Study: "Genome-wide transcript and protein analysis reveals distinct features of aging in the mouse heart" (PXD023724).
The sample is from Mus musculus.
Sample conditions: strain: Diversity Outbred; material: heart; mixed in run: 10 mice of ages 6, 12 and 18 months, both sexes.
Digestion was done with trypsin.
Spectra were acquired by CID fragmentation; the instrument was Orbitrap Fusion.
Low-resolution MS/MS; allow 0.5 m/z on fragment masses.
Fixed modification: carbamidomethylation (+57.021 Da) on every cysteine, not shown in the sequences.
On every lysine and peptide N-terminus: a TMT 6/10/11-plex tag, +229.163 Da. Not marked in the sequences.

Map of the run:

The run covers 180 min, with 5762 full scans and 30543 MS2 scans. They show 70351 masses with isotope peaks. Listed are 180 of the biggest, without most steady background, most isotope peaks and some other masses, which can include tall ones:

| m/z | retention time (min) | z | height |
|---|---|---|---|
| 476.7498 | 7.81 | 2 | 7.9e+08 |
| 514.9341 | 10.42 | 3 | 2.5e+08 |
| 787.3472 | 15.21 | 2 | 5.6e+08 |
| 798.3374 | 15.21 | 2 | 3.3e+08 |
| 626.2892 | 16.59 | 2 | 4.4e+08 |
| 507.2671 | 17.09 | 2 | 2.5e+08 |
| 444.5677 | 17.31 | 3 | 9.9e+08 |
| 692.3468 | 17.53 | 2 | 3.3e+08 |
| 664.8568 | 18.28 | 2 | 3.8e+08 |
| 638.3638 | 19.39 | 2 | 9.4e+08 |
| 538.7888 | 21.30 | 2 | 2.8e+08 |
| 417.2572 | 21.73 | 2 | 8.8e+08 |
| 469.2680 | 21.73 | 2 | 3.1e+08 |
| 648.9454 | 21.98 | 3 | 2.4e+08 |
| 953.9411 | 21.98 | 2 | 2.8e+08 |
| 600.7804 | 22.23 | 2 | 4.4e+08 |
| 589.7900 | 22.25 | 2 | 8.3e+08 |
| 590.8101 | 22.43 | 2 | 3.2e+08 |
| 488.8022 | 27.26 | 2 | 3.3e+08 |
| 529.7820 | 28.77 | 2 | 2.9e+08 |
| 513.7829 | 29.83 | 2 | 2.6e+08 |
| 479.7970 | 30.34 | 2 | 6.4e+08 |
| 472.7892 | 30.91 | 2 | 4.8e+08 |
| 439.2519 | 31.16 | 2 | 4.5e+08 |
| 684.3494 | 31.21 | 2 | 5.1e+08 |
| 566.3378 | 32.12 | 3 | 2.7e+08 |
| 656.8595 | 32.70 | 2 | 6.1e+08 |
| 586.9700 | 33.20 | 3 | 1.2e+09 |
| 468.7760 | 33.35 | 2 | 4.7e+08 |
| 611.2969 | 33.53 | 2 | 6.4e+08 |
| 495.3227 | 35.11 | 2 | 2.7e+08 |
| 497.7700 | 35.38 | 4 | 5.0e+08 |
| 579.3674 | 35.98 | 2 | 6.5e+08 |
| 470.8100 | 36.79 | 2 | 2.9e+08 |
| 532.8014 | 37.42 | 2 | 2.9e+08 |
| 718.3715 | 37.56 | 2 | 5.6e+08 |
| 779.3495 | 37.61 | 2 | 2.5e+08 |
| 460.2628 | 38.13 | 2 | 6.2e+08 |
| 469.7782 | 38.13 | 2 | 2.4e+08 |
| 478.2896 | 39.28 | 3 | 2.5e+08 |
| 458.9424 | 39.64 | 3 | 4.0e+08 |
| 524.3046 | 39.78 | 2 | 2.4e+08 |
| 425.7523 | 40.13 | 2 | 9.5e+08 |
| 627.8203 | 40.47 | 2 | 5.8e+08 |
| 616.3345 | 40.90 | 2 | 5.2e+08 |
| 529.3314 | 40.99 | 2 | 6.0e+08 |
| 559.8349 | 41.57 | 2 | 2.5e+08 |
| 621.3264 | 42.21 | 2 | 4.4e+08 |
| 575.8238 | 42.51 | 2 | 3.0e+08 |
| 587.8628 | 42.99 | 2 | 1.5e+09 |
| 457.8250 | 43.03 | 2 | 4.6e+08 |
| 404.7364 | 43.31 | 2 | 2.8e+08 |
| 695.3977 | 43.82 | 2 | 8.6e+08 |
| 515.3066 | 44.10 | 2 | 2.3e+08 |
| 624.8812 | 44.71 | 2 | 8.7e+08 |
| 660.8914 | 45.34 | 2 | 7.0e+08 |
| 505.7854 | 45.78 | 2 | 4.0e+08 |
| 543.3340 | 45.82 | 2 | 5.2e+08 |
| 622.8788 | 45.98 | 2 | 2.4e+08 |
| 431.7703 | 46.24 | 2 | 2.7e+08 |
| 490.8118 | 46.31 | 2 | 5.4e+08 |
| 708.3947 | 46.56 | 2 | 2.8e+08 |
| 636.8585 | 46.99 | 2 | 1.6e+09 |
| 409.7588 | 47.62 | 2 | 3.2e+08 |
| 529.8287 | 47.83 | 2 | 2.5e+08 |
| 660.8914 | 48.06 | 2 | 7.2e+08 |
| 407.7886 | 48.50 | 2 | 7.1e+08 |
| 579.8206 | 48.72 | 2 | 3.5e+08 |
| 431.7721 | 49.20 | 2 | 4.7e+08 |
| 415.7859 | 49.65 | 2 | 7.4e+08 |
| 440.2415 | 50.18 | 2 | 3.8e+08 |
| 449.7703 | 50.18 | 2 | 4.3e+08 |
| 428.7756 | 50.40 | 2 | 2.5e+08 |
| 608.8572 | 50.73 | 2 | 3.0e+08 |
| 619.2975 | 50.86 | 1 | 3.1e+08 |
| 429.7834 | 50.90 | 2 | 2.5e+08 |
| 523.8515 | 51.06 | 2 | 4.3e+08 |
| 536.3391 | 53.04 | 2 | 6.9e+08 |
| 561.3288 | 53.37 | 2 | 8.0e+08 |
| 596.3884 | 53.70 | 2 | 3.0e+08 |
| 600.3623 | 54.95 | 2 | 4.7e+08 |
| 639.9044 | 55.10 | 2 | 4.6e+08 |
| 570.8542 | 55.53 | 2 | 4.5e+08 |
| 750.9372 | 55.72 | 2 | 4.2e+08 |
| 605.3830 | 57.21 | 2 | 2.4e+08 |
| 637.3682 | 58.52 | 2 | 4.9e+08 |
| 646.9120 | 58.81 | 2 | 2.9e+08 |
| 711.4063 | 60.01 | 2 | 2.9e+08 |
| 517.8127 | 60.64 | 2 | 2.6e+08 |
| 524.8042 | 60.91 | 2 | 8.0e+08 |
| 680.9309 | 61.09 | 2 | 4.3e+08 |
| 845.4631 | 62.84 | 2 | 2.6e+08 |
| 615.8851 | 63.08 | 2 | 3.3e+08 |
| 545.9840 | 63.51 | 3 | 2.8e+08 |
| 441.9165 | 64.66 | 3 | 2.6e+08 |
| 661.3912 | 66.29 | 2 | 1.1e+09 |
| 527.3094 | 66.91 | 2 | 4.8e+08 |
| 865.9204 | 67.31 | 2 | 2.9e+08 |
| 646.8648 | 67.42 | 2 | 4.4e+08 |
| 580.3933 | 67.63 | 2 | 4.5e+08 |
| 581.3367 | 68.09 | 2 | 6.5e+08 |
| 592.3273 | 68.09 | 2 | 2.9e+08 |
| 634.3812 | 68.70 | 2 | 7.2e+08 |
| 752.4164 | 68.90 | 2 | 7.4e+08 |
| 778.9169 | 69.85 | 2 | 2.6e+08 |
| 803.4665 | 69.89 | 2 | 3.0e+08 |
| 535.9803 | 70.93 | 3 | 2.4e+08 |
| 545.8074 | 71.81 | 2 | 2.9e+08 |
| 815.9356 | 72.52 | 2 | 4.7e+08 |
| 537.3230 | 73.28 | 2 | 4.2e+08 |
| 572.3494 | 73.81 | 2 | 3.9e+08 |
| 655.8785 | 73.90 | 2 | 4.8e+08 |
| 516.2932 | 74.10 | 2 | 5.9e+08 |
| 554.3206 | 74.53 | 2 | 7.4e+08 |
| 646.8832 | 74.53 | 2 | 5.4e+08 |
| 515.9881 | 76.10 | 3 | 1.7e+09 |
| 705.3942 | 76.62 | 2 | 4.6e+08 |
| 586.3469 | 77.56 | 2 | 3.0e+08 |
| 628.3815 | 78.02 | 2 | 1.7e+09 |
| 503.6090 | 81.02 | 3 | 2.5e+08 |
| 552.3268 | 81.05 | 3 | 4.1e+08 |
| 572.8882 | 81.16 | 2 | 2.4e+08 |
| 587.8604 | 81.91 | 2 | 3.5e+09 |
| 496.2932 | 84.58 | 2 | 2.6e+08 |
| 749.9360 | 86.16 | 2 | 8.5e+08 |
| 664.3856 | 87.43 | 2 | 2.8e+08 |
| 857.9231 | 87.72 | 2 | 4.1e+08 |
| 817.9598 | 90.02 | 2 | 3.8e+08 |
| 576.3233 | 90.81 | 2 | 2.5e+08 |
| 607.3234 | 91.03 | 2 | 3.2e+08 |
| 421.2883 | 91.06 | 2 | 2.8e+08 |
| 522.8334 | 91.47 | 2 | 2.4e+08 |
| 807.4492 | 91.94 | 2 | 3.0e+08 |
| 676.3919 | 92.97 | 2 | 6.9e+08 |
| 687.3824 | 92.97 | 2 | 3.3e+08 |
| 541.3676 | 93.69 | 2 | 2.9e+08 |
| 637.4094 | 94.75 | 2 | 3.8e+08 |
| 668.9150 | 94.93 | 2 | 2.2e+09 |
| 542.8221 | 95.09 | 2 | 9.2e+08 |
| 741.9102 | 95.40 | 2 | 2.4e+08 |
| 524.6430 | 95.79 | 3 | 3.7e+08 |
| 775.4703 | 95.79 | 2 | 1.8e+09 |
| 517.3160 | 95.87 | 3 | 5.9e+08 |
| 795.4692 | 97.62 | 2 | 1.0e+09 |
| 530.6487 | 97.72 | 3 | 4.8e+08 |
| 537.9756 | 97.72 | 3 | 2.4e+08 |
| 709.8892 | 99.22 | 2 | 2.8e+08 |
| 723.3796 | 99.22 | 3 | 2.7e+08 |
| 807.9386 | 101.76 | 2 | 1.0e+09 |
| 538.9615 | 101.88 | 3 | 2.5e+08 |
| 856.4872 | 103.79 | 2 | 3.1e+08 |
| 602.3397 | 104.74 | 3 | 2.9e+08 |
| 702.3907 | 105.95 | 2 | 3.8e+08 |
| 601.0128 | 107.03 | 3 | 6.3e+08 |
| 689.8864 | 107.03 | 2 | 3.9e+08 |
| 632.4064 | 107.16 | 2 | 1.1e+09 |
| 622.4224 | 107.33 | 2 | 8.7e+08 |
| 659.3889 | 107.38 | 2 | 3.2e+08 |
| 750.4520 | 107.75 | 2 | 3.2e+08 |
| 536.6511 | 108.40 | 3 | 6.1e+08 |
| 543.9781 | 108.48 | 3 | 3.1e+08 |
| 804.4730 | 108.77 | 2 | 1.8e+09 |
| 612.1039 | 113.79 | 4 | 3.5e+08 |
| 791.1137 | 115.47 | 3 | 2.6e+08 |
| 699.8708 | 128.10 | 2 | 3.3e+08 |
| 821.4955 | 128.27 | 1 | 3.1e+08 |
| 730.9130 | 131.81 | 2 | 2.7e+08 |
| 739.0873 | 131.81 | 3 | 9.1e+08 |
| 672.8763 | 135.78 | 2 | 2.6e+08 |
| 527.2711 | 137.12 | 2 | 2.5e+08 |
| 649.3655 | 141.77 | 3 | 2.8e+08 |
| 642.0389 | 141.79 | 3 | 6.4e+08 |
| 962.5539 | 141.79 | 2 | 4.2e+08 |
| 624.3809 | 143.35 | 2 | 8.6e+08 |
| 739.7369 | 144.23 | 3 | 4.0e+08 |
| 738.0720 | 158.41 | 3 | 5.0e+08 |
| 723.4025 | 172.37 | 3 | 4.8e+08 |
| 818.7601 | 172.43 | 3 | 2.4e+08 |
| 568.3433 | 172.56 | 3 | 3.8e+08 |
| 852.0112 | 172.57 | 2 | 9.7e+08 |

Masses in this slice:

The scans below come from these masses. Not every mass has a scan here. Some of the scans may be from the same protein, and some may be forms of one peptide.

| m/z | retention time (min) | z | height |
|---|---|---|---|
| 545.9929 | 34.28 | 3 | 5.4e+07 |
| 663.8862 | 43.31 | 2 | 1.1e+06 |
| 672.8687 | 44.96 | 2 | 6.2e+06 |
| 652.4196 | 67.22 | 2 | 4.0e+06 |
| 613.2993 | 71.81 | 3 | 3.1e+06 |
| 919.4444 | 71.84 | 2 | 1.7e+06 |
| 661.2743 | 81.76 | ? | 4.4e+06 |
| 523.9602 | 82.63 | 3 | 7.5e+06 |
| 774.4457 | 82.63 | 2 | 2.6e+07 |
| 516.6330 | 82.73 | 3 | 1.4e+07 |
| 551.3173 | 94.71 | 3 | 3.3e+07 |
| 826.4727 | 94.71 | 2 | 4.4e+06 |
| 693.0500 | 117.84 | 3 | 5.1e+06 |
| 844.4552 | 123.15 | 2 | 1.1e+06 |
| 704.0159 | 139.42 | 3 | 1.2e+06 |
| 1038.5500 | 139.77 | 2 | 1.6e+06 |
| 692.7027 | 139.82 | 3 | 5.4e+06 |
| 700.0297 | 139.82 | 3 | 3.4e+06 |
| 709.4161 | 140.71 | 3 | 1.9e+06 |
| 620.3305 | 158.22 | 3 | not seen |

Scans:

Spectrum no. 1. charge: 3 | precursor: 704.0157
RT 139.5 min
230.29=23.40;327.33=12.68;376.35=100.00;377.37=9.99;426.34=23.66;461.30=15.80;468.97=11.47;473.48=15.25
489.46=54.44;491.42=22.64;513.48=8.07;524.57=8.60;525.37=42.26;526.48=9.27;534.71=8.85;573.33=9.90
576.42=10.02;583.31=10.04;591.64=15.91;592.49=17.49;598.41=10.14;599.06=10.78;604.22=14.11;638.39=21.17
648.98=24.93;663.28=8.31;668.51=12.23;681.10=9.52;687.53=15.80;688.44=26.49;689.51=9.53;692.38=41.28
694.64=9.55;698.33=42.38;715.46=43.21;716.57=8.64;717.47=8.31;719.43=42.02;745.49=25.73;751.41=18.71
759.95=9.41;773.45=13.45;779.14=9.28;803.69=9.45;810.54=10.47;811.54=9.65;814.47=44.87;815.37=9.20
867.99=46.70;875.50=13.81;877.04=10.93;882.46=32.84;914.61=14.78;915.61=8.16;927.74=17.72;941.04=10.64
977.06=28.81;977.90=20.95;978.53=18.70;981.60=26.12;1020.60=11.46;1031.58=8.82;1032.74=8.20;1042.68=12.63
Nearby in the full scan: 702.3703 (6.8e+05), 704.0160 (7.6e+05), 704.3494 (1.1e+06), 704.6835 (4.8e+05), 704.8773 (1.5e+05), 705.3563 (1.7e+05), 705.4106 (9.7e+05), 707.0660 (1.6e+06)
Peak assignments: 376.35 -> y1; 489.46 -> b3; 867.99 -> b14^2; 715.46 -> b5; 491.42 -> y2; 638.39 -> y3; 751.41 -> y4; 914.61 -> y5; 875.50 -> y14^2; 599.06 -> b10^2; 810.54 -> b13^2; 377.37 -> y1 isotope; 716.57 -> b5 isotope; 915.61 -> y5 isotope
Top hit: MGAPEAGMAEYLFDK, carrying a sodium ion in place of a proton (+21.982 Da) at an undetermined site, strong
From: Ferritin heavy chain (Fth1, P09528)

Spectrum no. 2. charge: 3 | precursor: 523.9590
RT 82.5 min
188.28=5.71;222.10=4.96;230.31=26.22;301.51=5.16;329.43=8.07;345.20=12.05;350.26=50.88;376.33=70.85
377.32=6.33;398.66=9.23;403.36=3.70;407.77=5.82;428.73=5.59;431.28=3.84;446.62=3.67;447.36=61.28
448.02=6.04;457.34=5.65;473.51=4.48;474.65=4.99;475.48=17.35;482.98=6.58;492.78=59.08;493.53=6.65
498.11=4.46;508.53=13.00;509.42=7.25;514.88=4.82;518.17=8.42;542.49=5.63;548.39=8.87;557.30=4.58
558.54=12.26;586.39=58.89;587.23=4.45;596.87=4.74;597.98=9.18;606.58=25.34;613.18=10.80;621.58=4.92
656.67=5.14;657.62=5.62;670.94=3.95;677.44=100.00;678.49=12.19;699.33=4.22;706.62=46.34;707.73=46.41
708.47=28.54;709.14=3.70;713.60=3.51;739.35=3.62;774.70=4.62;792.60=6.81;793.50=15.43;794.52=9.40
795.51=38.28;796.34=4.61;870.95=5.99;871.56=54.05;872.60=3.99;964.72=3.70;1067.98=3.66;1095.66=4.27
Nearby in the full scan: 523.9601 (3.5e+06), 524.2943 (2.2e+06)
Peak assignments: no ion series assigned
Top hit: unassigned

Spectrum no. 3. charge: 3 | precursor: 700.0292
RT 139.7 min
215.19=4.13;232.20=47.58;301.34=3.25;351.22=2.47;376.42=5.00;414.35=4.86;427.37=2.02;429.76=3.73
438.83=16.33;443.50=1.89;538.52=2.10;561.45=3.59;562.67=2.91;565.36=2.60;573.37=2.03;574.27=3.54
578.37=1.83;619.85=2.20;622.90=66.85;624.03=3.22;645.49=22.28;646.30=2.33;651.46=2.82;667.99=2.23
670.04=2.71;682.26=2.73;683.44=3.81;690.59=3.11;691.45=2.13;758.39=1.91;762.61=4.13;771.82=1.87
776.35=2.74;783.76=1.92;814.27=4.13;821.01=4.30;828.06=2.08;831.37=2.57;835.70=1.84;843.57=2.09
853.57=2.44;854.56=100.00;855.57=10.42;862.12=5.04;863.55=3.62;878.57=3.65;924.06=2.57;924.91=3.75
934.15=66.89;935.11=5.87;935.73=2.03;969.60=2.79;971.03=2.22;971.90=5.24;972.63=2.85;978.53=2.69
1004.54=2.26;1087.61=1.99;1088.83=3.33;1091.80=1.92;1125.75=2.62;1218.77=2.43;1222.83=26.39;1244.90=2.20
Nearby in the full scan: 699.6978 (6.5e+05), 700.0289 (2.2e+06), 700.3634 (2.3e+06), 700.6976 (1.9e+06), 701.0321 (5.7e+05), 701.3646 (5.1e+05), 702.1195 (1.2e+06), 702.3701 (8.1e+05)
Peak assignments: 854.56 -> y8; 934.15 -> b16^2; 622.90 -> b10^2; 232.20 -> y2; 855.57 -> y8 isotope; 414.35 -> b2; 215.19 -> y2-NH3; 863.55 -> b7; 561.45 -> b3; 301.34 -> b1; 690.59 -> y13^2; 828.06 -> b14^2
Top hit: AIFASGSPFDPVTLPDGR plus a sodium ion in place of a proton (+21.982 Da), site not determined, weak
From: NADP-dependent malic enzyme (Me1, P06801), if the peptide is right

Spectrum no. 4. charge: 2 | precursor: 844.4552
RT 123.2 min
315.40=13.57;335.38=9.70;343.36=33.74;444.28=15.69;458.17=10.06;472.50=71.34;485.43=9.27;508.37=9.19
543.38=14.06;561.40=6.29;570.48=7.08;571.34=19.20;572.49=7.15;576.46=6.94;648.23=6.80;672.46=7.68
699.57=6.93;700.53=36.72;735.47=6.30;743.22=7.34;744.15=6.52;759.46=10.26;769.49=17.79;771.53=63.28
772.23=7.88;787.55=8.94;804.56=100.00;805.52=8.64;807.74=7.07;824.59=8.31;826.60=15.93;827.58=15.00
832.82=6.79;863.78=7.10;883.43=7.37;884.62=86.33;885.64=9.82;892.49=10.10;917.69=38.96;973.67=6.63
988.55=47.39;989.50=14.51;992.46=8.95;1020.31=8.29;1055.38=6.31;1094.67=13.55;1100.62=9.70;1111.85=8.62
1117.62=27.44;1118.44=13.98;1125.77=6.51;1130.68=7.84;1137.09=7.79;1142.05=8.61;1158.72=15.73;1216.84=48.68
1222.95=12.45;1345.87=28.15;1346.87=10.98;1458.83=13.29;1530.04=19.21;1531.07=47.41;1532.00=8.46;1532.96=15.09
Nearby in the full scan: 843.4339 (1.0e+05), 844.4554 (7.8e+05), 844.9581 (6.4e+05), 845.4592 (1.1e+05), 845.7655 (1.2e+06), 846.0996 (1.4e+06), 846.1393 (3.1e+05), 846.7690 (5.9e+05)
Peak assignments: 804.56 -> y6; 884.62 -> b6; 472.50 -> b2; 771.53 -> b5; 1216.84 -> y10; 988.55 -> y8; 917.69 -> y7; 700.53 -> b4; 343.36 -> b1; 1345.87 -> y11; 1117.62 -> y9; 571.34 -> b3; 444.28 -> a2; 989.50 -> y8 isotope; 543.38 -> a3; 1118.44 -> y9 isotope; 315.40 -> a1; 1094.67 -> b8; 1222.95 -> b9; 1346.87 -> y11 isotope; 885.64 -> b6 isotope; 335.38 -> y2; 1100.62 -> y9-NH3; 787.55 -> y6-NH3; 805.52 -> y6 isotope; 672.46 -> a4; 572.49 -> b3 isotope; 576.46 -> y4-H2O
Top hit: LEVEALPLQMCR, very strong
From: Obscurin-like protein 1 (Obsl1, D3YYU8)

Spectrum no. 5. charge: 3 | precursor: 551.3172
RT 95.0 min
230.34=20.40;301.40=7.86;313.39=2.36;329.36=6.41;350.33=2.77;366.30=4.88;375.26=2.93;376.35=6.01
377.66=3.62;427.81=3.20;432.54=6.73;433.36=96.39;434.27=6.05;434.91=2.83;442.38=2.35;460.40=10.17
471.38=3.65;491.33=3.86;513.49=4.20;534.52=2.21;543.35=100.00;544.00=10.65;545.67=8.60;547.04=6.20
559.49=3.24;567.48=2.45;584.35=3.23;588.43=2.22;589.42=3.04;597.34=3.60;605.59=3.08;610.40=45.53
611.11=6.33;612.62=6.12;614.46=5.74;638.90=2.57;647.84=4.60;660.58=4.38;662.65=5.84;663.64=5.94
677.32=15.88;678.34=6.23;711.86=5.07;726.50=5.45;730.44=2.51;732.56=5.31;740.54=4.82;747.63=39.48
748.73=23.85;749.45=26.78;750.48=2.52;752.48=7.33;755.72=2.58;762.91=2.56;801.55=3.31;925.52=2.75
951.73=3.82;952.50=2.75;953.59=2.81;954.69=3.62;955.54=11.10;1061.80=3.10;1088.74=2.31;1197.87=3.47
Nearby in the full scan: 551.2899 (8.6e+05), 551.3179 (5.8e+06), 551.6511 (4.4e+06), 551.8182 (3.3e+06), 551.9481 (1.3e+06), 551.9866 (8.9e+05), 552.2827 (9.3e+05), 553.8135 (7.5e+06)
Peak assignments: 543.35 -> b3; 433.36 -> y2; 610.40 -> b10^2; 545.67 -> parent-H2O^3; 301.40 -> a1; 329.36 -> b1; 434.27 -> y2 isotope; 376.35 -> y1; 614.46 -> b4; 434.91 -> y6^2; 925.52 -> y7; 638.90 -> b11^2
Top hit: VVDALGNAIDGK, carrying a sodium ion in place of a proton (+21.982 Da) at an undetermined site, strong
From: ATP synthase F(1) complex subunit alpha, mitochondrial (Atp5f1a, Q03265)

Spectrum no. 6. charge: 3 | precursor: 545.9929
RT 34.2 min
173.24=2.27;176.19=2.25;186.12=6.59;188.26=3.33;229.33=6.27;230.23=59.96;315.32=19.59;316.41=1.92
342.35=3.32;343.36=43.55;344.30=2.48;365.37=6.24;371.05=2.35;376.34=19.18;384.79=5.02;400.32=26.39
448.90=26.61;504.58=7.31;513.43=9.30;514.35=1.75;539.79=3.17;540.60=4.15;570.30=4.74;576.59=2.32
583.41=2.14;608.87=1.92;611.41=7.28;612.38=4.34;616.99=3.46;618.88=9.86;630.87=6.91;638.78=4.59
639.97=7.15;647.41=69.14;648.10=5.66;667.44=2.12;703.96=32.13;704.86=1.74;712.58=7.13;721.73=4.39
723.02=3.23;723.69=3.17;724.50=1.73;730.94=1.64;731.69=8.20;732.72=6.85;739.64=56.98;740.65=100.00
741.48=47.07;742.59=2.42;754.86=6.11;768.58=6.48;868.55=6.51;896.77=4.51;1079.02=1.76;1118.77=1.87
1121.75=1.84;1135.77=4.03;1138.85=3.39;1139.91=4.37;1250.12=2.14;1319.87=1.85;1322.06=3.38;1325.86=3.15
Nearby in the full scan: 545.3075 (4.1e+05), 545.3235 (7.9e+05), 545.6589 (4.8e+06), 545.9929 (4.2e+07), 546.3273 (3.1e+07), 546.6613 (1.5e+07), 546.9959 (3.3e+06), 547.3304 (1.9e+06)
Peak assignments: 740.65 -> y5 or b6; 647.41 -> y11^2; 343.36 -> b1; 448.90 -> y6^2 or b7^2; 400.32 -> b9-H2O^3; 315.32 -> a1; 731.69 -> b11^2; 576.59 -> y9^2
Top hit: LAAAPSRYRFVR, strong
From: A-type voltage-gated potassium channel KCND2 (Kcnd2, Q9Z0V2)

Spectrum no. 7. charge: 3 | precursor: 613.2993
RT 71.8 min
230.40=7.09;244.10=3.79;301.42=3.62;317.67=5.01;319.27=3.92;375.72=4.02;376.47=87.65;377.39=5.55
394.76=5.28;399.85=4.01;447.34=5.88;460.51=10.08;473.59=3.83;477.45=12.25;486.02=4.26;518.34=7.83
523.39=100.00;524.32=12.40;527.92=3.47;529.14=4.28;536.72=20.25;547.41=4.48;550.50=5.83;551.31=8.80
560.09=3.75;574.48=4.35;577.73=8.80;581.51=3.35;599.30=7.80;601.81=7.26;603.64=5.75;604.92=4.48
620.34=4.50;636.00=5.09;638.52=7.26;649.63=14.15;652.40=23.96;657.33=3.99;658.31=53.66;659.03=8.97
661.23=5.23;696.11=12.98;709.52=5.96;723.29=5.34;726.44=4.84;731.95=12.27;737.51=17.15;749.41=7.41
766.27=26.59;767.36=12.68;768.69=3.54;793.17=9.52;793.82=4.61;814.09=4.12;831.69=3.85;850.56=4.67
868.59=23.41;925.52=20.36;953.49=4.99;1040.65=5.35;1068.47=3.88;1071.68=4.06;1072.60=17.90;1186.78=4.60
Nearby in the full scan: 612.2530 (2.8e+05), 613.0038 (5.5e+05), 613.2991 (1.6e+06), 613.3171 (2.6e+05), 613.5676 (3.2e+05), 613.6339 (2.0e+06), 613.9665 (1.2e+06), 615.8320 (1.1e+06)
Peak assignments: 523.39 -> y2; 376.47 -> y1; 658.31 -> b10^2; 766.27 -> y4; 652.40 -> y3; 868.59 -> b6; 925.52 -> b7; 536.72 -> b8^2; 1072.60 -> b8; 737.51 -> b5; 649.63 -> b10-H2O^2; 767.36 -> y4 isotope; 524.32 -> y2 isotope; 731.95 -> b11^2; 551.31 -> y7^2 or a3; 377.39 -> y1 isotope; 1186.78 -> b9; 486.02 -> y6^2
Top hit: DM[+15.9949]SGTMGFNEFK, very strong
From: Sorcin (Sri, Q6P069)

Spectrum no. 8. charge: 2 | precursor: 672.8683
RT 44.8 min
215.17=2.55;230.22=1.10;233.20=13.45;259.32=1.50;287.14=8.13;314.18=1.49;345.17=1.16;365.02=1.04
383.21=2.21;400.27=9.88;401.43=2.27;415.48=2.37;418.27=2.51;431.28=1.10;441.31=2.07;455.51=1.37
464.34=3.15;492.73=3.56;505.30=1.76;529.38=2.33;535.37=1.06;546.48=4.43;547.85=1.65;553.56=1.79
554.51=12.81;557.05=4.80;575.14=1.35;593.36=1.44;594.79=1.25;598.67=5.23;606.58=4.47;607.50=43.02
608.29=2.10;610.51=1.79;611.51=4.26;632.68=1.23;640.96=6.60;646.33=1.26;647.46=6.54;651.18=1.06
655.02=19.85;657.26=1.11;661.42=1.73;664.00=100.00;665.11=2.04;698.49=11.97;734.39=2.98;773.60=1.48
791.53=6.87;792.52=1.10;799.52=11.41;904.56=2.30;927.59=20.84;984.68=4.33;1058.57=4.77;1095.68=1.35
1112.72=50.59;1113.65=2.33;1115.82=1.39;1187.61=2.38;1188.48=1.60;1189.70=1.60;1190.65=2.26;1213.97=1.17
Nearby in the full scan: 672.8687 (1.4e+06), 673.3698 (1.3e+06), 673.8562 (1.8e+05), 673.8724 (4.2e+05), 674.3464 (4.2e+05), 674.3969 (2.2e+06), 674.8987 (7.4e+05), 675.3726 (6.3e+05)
Peak assignments: 664.00 -> parent-H2O^2; 1112.72 -> b10; 927.59 -> b8; 233.20 -> y2; 554.51 -> b4; 698.49 -> b6; 799.52 -> b7; 400.27 -> y4-H2O; 287.14 -> b1; 791.53 -> y8; 647.46 -> y6; 1058.57 -> y11; 546.48 -> y5; 984.68 -> b9; 611.51 -> b5; 734.39 -> y7; 215.17 -> y2-H2O; 418.27 -> y4; 1113.65 -> b10 isotope; 529.38 -> y5-NH3; 904.56 -> y9; 401.43 -> y4-H2O isotope; 441.31 -> b3; 792.52 -> y8 isotope
Top hit: GPGLGSTQGQTI, very strong
From: Transcriptional activator protein Pur-alpha (Pura, P42669)

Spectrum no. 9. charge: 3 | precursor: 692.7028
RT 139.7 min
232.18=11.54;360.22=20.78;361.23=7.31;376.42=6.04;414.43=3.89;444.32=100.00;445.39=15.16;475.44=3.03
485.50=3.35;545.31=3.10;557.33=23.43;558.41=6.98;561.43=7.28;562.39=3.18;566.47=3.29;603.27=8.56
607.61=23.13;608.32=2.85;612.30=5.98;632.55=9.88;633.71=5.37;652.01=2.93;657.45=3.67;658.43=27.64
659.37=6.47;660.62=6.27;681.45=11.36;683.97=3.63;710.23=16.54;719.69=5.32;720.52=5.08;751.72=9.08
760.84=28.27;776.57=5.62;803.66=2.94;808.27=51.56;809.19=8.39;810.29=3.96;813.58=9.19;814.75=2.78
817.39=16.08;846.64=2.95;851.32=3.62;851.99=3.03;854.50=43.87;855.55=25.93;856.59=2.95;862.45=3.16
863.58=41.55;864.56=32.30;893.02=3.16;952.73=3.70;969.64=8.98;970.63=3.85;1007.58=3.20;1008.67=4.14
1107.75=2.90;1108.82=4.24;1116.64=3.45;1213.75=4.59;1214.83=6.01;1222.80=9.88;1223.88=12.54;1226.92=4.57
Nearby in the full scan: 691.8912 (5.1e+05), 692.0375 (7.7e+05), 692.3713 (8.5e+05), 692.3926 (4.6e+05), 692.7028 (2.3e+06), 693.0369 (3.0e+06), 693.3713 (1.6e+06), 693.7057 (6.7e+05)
Peak assignments: 444.32 -> y4; 808.27 -> b14-H2O^2; 854.50 -> y8; 863.58 -> b7; 760.84 -> b13^2; 658.43 -> y6; 855.55 -> y8 isotope; 557.33 -> y5; 607.61 -> y11^2; 710.23 -> b12^2; 817.39 -> b14^2; 445.39 -> y4 isotope; 232.18 -> y2; 632.55 -> b4; 1222.80 -> b10; 751.72 -> b13-H2O^2; 969.64 -> y9; 561.43 -> b3; 558.41 -> y5 isotope; 659.37 -> y6 isotope; 776.57 -> b6; 633.71 -> b4 isotope; 1213.75 -> y11; 414.43 -> b2; 970.63 -> y9 isotope; 1116.64 -> y10; 485.50 -> y9^2; 562.39 -> b3 isotope; 1107.75 -> b9
Top hit: AIFASGSPFDPVTLPDGR, very strong
From: NADP-dependent malic enzyme (Me1, P06801)

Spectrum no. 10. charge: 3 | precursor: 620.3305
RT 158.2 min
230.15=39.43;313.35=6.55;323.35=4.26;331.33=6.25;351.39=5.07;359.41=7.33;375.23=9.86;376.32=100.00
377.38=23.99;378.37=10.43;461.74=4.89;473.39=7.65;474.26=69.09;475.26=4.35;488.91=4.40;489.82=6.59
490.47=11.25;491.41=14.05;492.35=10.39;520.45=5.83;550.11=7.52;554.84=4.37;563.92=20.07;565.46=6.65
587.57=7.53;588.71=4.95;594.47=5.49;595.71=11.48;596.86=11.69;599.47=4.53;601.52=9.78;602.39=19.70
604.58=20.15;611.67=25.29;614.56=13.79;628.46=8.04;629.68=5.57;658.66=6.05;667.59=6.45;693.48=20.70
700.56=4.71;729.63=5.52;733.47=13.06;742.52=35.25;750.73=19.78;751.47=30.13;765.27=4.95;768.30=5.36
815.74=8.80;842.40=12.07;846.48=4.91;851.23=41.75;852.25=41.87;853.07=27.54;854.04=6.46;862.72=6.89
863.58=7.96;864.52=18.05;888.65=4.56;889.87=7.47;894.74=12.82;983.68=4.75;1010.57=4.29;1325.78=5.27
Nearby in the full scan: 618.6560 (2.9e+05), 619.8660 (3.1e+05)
Peak assignments: 376.32 -> y1; 474.26 -> b2; 742.52 -> b11^2; 377.38 -> y1 isotope; 693.48 -> y10^2; 604.58 -> y3; 563.92 -> b8^2; 750.73 -> y11^2; 491.41 -> y2; 614.56 -> parent-H2O^3; 733.47 -> y4; 601.52 -> y8^2; 628.46 -> b9^2; 473.39 -> y2-H2O; 331.33 -> a1; 983.68 -> y6; 554.84 -> b8-H2O^2; 475.26 -> b2 isotope
Top hit: EDLAAFVEELDK plus a sodium ion in place of a proton (+21.982 Da), site not determined, strong
From: DNA topoisomerase 2-beta (Top2b, Q64511)

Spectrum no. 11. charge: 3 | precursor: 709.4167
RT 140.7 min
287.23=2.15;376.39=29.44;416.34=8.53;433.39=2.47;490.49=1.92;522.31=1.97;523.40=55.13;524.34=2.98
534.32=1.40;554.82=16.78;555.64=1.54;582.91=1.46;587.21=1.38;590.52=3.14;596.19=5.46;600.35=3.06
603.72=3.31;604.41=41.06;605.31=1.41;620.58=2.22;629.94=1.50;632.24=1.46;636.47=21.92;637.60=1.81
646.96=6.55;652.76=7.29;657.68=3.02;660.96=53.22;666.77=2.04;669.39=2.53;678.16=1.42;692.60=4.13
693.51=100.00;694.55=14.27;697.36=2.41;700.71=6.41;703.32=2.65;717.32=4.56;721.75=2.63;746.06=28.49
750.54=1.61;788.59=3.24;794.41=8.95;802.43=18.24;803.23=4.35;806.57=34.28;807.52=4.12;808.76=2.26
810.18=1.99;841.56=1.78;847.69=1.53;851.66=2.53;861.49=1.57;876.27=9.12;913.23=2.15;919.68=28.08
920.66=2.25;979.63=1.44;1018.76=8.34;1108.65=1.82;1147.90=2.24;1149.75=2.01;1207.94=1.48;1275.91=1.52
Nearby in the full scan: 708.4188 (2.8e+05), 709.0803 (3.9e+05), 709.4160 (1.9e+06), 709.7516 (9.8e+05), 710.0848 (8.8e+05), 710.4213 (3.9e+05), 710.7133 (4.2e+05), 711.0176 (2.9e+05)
Peak assignments: 693.51 -> y4; 523.40 -> y2; 660.96 -> b11^2; 604.41 -> b10^2; 806.57 -> y5; 376.39 -> y1; 746.06 -> b13^2; 919.68 -> y6; 636.47 -> y3; 802.43 -> b14^2; 554.82 -> b9^2; 694.55 -> y4 isotope; 876.27 -> b15^2; 794.41 -> b6; 416.34 -> b2; 1018.76 -> y7; 807.52 -> y5 isotope; 788.59 -> y5-H2O; 600.35 -> b4; 524.34 -> y2 isotope; 920.66 -> y6 isotope; 1147.90 -> y8; 1108.65 -> b9; 637.60 -> y3 isotope
Top hit: ADLAGHGQEVLIGLFK, very strong
From: Myoglobin (Mb, P04247)

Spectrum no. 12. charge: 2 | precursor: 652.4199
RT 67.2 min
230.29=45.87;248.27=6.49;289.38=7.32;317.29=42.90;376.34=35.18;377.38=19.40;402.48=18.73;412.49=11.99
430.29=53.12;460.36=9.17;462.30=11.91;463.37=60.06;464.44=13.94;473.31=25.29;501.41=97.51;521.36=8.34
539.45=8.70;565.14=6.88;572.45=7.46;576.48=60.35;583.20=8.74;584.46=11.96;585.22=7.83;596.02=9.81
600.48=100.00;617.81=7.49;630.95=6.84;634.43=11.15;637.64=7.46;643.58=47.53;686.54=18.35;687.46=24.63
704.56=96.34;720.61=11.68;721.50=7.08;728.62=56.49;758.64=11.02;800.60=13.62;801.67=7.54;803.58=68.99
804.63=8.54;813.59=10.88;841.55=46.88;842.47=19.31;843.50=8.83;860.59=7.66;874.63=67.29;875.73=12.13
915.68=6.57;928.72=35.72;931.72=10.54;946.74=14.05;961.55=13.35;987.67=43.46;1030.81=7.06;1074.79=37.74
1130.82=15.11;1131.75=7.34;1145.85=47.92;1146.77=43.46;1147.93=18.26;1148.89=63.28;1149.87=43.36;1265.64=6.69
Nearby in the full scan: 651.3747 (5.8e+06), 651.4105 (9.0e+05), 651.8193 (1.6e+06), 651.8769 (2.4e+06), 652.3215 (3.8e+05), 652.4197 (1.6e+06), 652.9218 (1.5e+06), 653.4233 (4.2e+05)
Peak assignments: 600.48 -> b4; 501.41 -> b3; 704.56 -> y4; 803.58 -> y5; 874.63 -> y6; 576.48 -> y3; 463.37 -> y2; 728.62 -> b5; 430.29 -> b2; 643.58 -> parent-H2O^2; 841.55 -> b6; 987.67 -> y7; 317.29 -> b1; 928.72 -> b7; 376.34 -> y1; 473.31 -> a3; 687.46 -> y4-NH3; 842.47 -> b6 isotope; 402.48 -> y5^2 or a2; 686.54 -> y4-H2O; 464.44 -> y2 isotope; 875.73 -> y6 isotope; 412.49 -> b2-H2O; 813.59 -> a6; 804.63 -> y5 isotope; 572.45 -> a4; 289.38 -> a1
Top hit: SLAVQLSK, very strong
From: ATPase GET3 (Get3, O54984)

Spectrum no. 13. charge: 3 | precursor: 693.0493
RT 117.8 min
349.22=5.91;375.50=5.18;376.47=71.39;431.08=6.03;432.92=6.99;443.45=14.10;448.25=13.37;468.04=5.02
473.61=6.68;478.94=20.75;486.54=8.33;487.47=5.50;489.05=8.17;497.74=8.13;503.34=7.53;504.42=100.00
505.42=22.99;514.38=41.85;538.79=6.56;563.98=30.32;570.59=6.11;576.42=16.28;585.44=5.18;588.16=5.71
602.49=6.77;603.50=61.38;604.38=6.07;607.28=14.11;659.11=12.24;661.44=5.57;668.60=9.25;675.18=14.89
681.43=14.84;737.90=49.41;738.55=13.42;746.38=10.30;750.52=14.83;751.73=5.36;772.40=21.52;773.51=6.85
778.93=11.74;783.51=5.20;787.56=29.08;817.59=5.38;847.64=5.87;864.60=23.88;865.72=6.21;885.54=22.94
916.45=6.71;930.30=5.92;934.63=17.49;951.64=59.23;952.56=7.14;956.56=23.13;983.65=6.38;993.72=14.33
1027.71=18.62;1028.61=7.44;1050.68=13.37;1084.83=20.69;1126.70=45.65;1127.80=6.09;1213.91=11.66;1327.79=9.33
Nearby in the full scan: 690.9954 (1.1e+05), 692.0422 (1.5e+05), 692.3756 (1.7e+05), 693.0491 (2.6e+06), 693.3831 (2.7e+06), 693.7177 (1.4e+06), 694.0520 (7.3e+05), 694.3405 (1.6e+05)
Peak assignments: 376.47 -> y1; 603.50 -> b3; 737.90 -> y11^2; 514.38 -> b7^2; 864.60 -> b6; 1084.83 -> b8; 1027.71 -> b7; 750.52 -> b4; 993.72 -> y6; 607.28 -> y8^2; 1050.68 -> y7; 1213.91 -> y8; 1327.79 -> y10; 1028.61 -> b7 isotope; 602.49 -> y3-H2O; 865.72 -> b6 isotope; 604.38 -> b3 isotope; 585.44 -> b3-H2O
Top hit: LIFFGGYGYLPEDK, strong
From: Kelch domain-containing protein 2 (Klhdc2, Q4G5Y1)

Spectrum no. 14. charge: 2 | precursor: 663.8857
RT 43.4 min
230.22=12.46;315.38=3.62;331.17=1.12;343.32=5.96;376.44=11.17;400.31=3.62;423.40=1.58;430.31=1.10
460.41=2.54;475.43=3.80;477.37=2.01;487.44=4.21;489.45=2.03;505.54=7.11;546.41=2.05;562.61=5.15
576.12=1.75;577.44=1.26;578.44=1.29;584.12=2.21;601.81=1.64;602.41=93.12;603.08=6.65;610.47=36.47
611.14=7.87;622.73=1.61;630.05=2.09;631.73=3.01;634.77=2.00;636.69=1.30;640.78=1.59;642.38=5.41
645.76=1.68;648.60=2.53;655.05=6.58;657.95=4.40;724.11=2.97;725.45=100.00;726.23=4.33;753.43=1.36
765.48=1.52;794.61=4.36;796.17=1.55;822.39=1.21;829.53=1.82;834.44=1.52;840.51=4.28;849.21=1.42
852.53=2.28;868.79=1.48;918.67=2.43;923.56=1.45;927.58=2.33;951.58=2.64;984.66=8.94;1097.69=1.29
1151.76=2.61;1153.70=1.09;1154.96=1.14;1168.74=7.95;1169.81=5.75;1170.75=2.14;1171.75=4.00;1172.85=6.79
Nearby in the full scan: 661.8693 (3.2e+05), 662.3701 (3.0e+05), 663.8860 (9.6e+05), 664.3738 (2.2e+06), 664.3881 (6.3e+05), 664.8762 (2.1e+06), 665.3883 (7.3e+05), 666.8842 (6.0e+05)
Peak assignments: 725.45 -> y4; 602.41 -> b4; 376.44 -> y1; 984.66 -> y7; 655.05 -> parent-H2O^2; 343.32 -> b1; 840.51 -> y5; 487.44 -> b3; 475.43 -> y2; 315.38 -> a1; 400.31 -> b2; 951.58 -> b7; 927.58 -> y6; 852.53 -> b6; 765.48 -> b5
Top hit: IGSN[+0.9840]YSVK, very strong
From: Sulfide:quinone oxidoreductase, mitochondrial (Sqor, Q9R112)

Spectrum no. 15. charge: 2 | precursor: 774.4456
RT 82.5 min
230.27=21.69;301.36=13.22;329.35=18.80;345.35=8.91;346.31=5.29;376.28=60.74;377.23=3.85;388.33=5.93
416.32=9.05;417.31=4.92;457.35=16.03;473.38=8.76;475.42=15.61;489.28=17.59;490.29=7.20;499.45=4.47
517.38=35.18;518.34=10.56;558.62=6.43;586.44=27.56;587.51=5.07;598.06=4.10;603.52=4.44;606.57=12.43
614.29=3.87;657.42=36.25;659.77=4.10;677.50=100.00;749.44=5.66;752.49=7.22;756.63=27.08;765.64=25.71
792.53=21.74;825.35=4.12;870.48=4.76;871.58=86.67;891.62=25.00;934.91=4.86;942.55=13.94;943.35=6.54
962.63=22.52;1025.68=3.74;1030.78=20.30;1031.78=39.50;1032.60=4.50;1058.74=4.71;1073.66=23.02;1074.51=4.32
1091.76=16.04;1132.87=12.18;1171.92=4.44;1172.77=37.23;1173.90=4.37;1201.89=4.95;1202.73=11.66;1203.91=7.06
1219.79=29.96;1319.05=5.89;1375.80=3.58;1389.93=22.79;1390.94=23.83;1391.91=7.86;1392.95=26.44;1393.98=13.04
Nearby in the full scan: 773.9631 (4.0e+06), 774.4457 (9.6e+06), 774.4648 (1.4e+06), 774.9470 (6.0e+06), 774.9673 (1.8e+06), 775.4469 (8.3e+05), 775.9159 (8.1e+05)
Peak assignments: 677.50 -> y4; 871.58 -> b6; 376.28 -> y1; 1172.77 -> b9; 657.42 -> b4; 1219.79 -> y9; 586.44 -> b3; 756.63 -> b5; 765.64 -> parent-H2O^2; 891.62 -> y6; 1073.66 -> b8; 962.63 -> y7; 792.53 -> y5; 329.35 -> b1; 1091.76 -> y8; 457.35 -> b2; 475.42 -> y2; 942.55 -> b7; 301.36 -> a1; 606.57 -> y3; 1202.73 -> y9-NH3; 1203.91 -> y9-NH3 isotope; 587.51 -> b3 isotope; 1173.90 -> b9 isotope; 1074.51 -> b8 isotope; 377.23 -> y1 isotope
Top hit: VQEAVDAMVK, very strong
From: Protein FAM136A (Fam136a, Q9CR98)

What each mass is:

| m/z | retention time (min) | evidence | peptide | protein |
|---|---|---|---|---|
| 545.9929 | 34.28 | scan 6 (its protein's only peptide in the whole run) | LAAAPSRYRFVR | Kcnd2 (rests on one peptide) |
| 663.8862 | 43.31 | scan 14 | IGSN[+0.9840]YSVK | Sqor |
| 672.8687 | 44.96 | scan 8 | GPGLGSTQGQTI | Pura |
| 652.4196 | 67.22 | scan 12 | SLAVQLSK | Get3 |
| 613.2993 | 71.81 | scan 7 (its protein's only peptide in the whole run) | DM[+15.9949]SGTMGFNEFK | Sri (rests on one peptide) |
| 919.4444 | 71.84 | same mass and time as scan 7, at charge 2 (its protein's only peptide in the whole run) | DM[+15.9949]SGTMGFNEFK | Sri (rests on one peptide) |
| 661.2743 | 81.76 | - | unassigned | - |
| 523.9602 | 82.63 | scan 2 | unassigned | - |
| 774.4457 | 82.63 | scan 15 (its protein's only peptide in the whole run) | VQEAVDAMVK | Fam136a (rests on one peptide) |
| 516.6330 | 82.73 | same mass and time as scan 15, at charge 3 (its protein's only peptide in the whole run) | VQEAVDAMVK | Fam136a (rests on one peptide) |
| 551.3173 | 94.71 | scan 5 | VVDALGNAIDGK + a sodium ion in place of a proton (+21.982 Da) (site open) | Atp5f1a |
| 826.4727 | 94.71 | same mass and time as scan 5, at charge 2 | VVDALGNAIDGK, carrying a sodium ion in place of a proton (+21.982 Da) at an undetermined site | Atp5f1a |
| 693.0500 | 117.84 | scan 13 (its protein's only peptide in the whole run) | LIFFGGYGYLPEDK | Klhdc2 (rests on one peptide) |
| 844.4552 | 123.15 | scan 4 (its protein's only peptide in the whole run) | LEVEALPLQMCR | Obsl1 (rests on one peptide) |
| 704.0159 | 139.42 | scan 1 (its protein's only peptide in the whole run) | MGAPEAGMAEYLFDK plus a sodium ion in place of a proton (+21.982 Da), site not determined | Fth1 (rests on one peptide) |
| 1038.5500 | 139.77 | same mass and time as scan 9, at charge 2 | AIFASGSPFDPVTLPDGR | Me1 |
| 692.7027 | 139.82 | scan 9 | AIFASGSPFDPVTLPDGR | Me1 |
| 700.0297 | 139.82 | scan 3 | AIFASGSPFDPVTLPDGR and a sodium ion in place of a proton (+21.982 Da), position not fixed by the fragments (only a guess) | Me1, if the peptide is right |
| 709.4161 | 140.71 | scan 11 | ADLAGHGQEVLIGLFK | Mb |
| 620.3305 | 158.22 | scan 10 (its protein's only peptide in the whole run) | EDLAAFVEELDK plus a sodium ion in place of a proton (+21.982 Da), site not determined | Top2b (rests on one peptide) |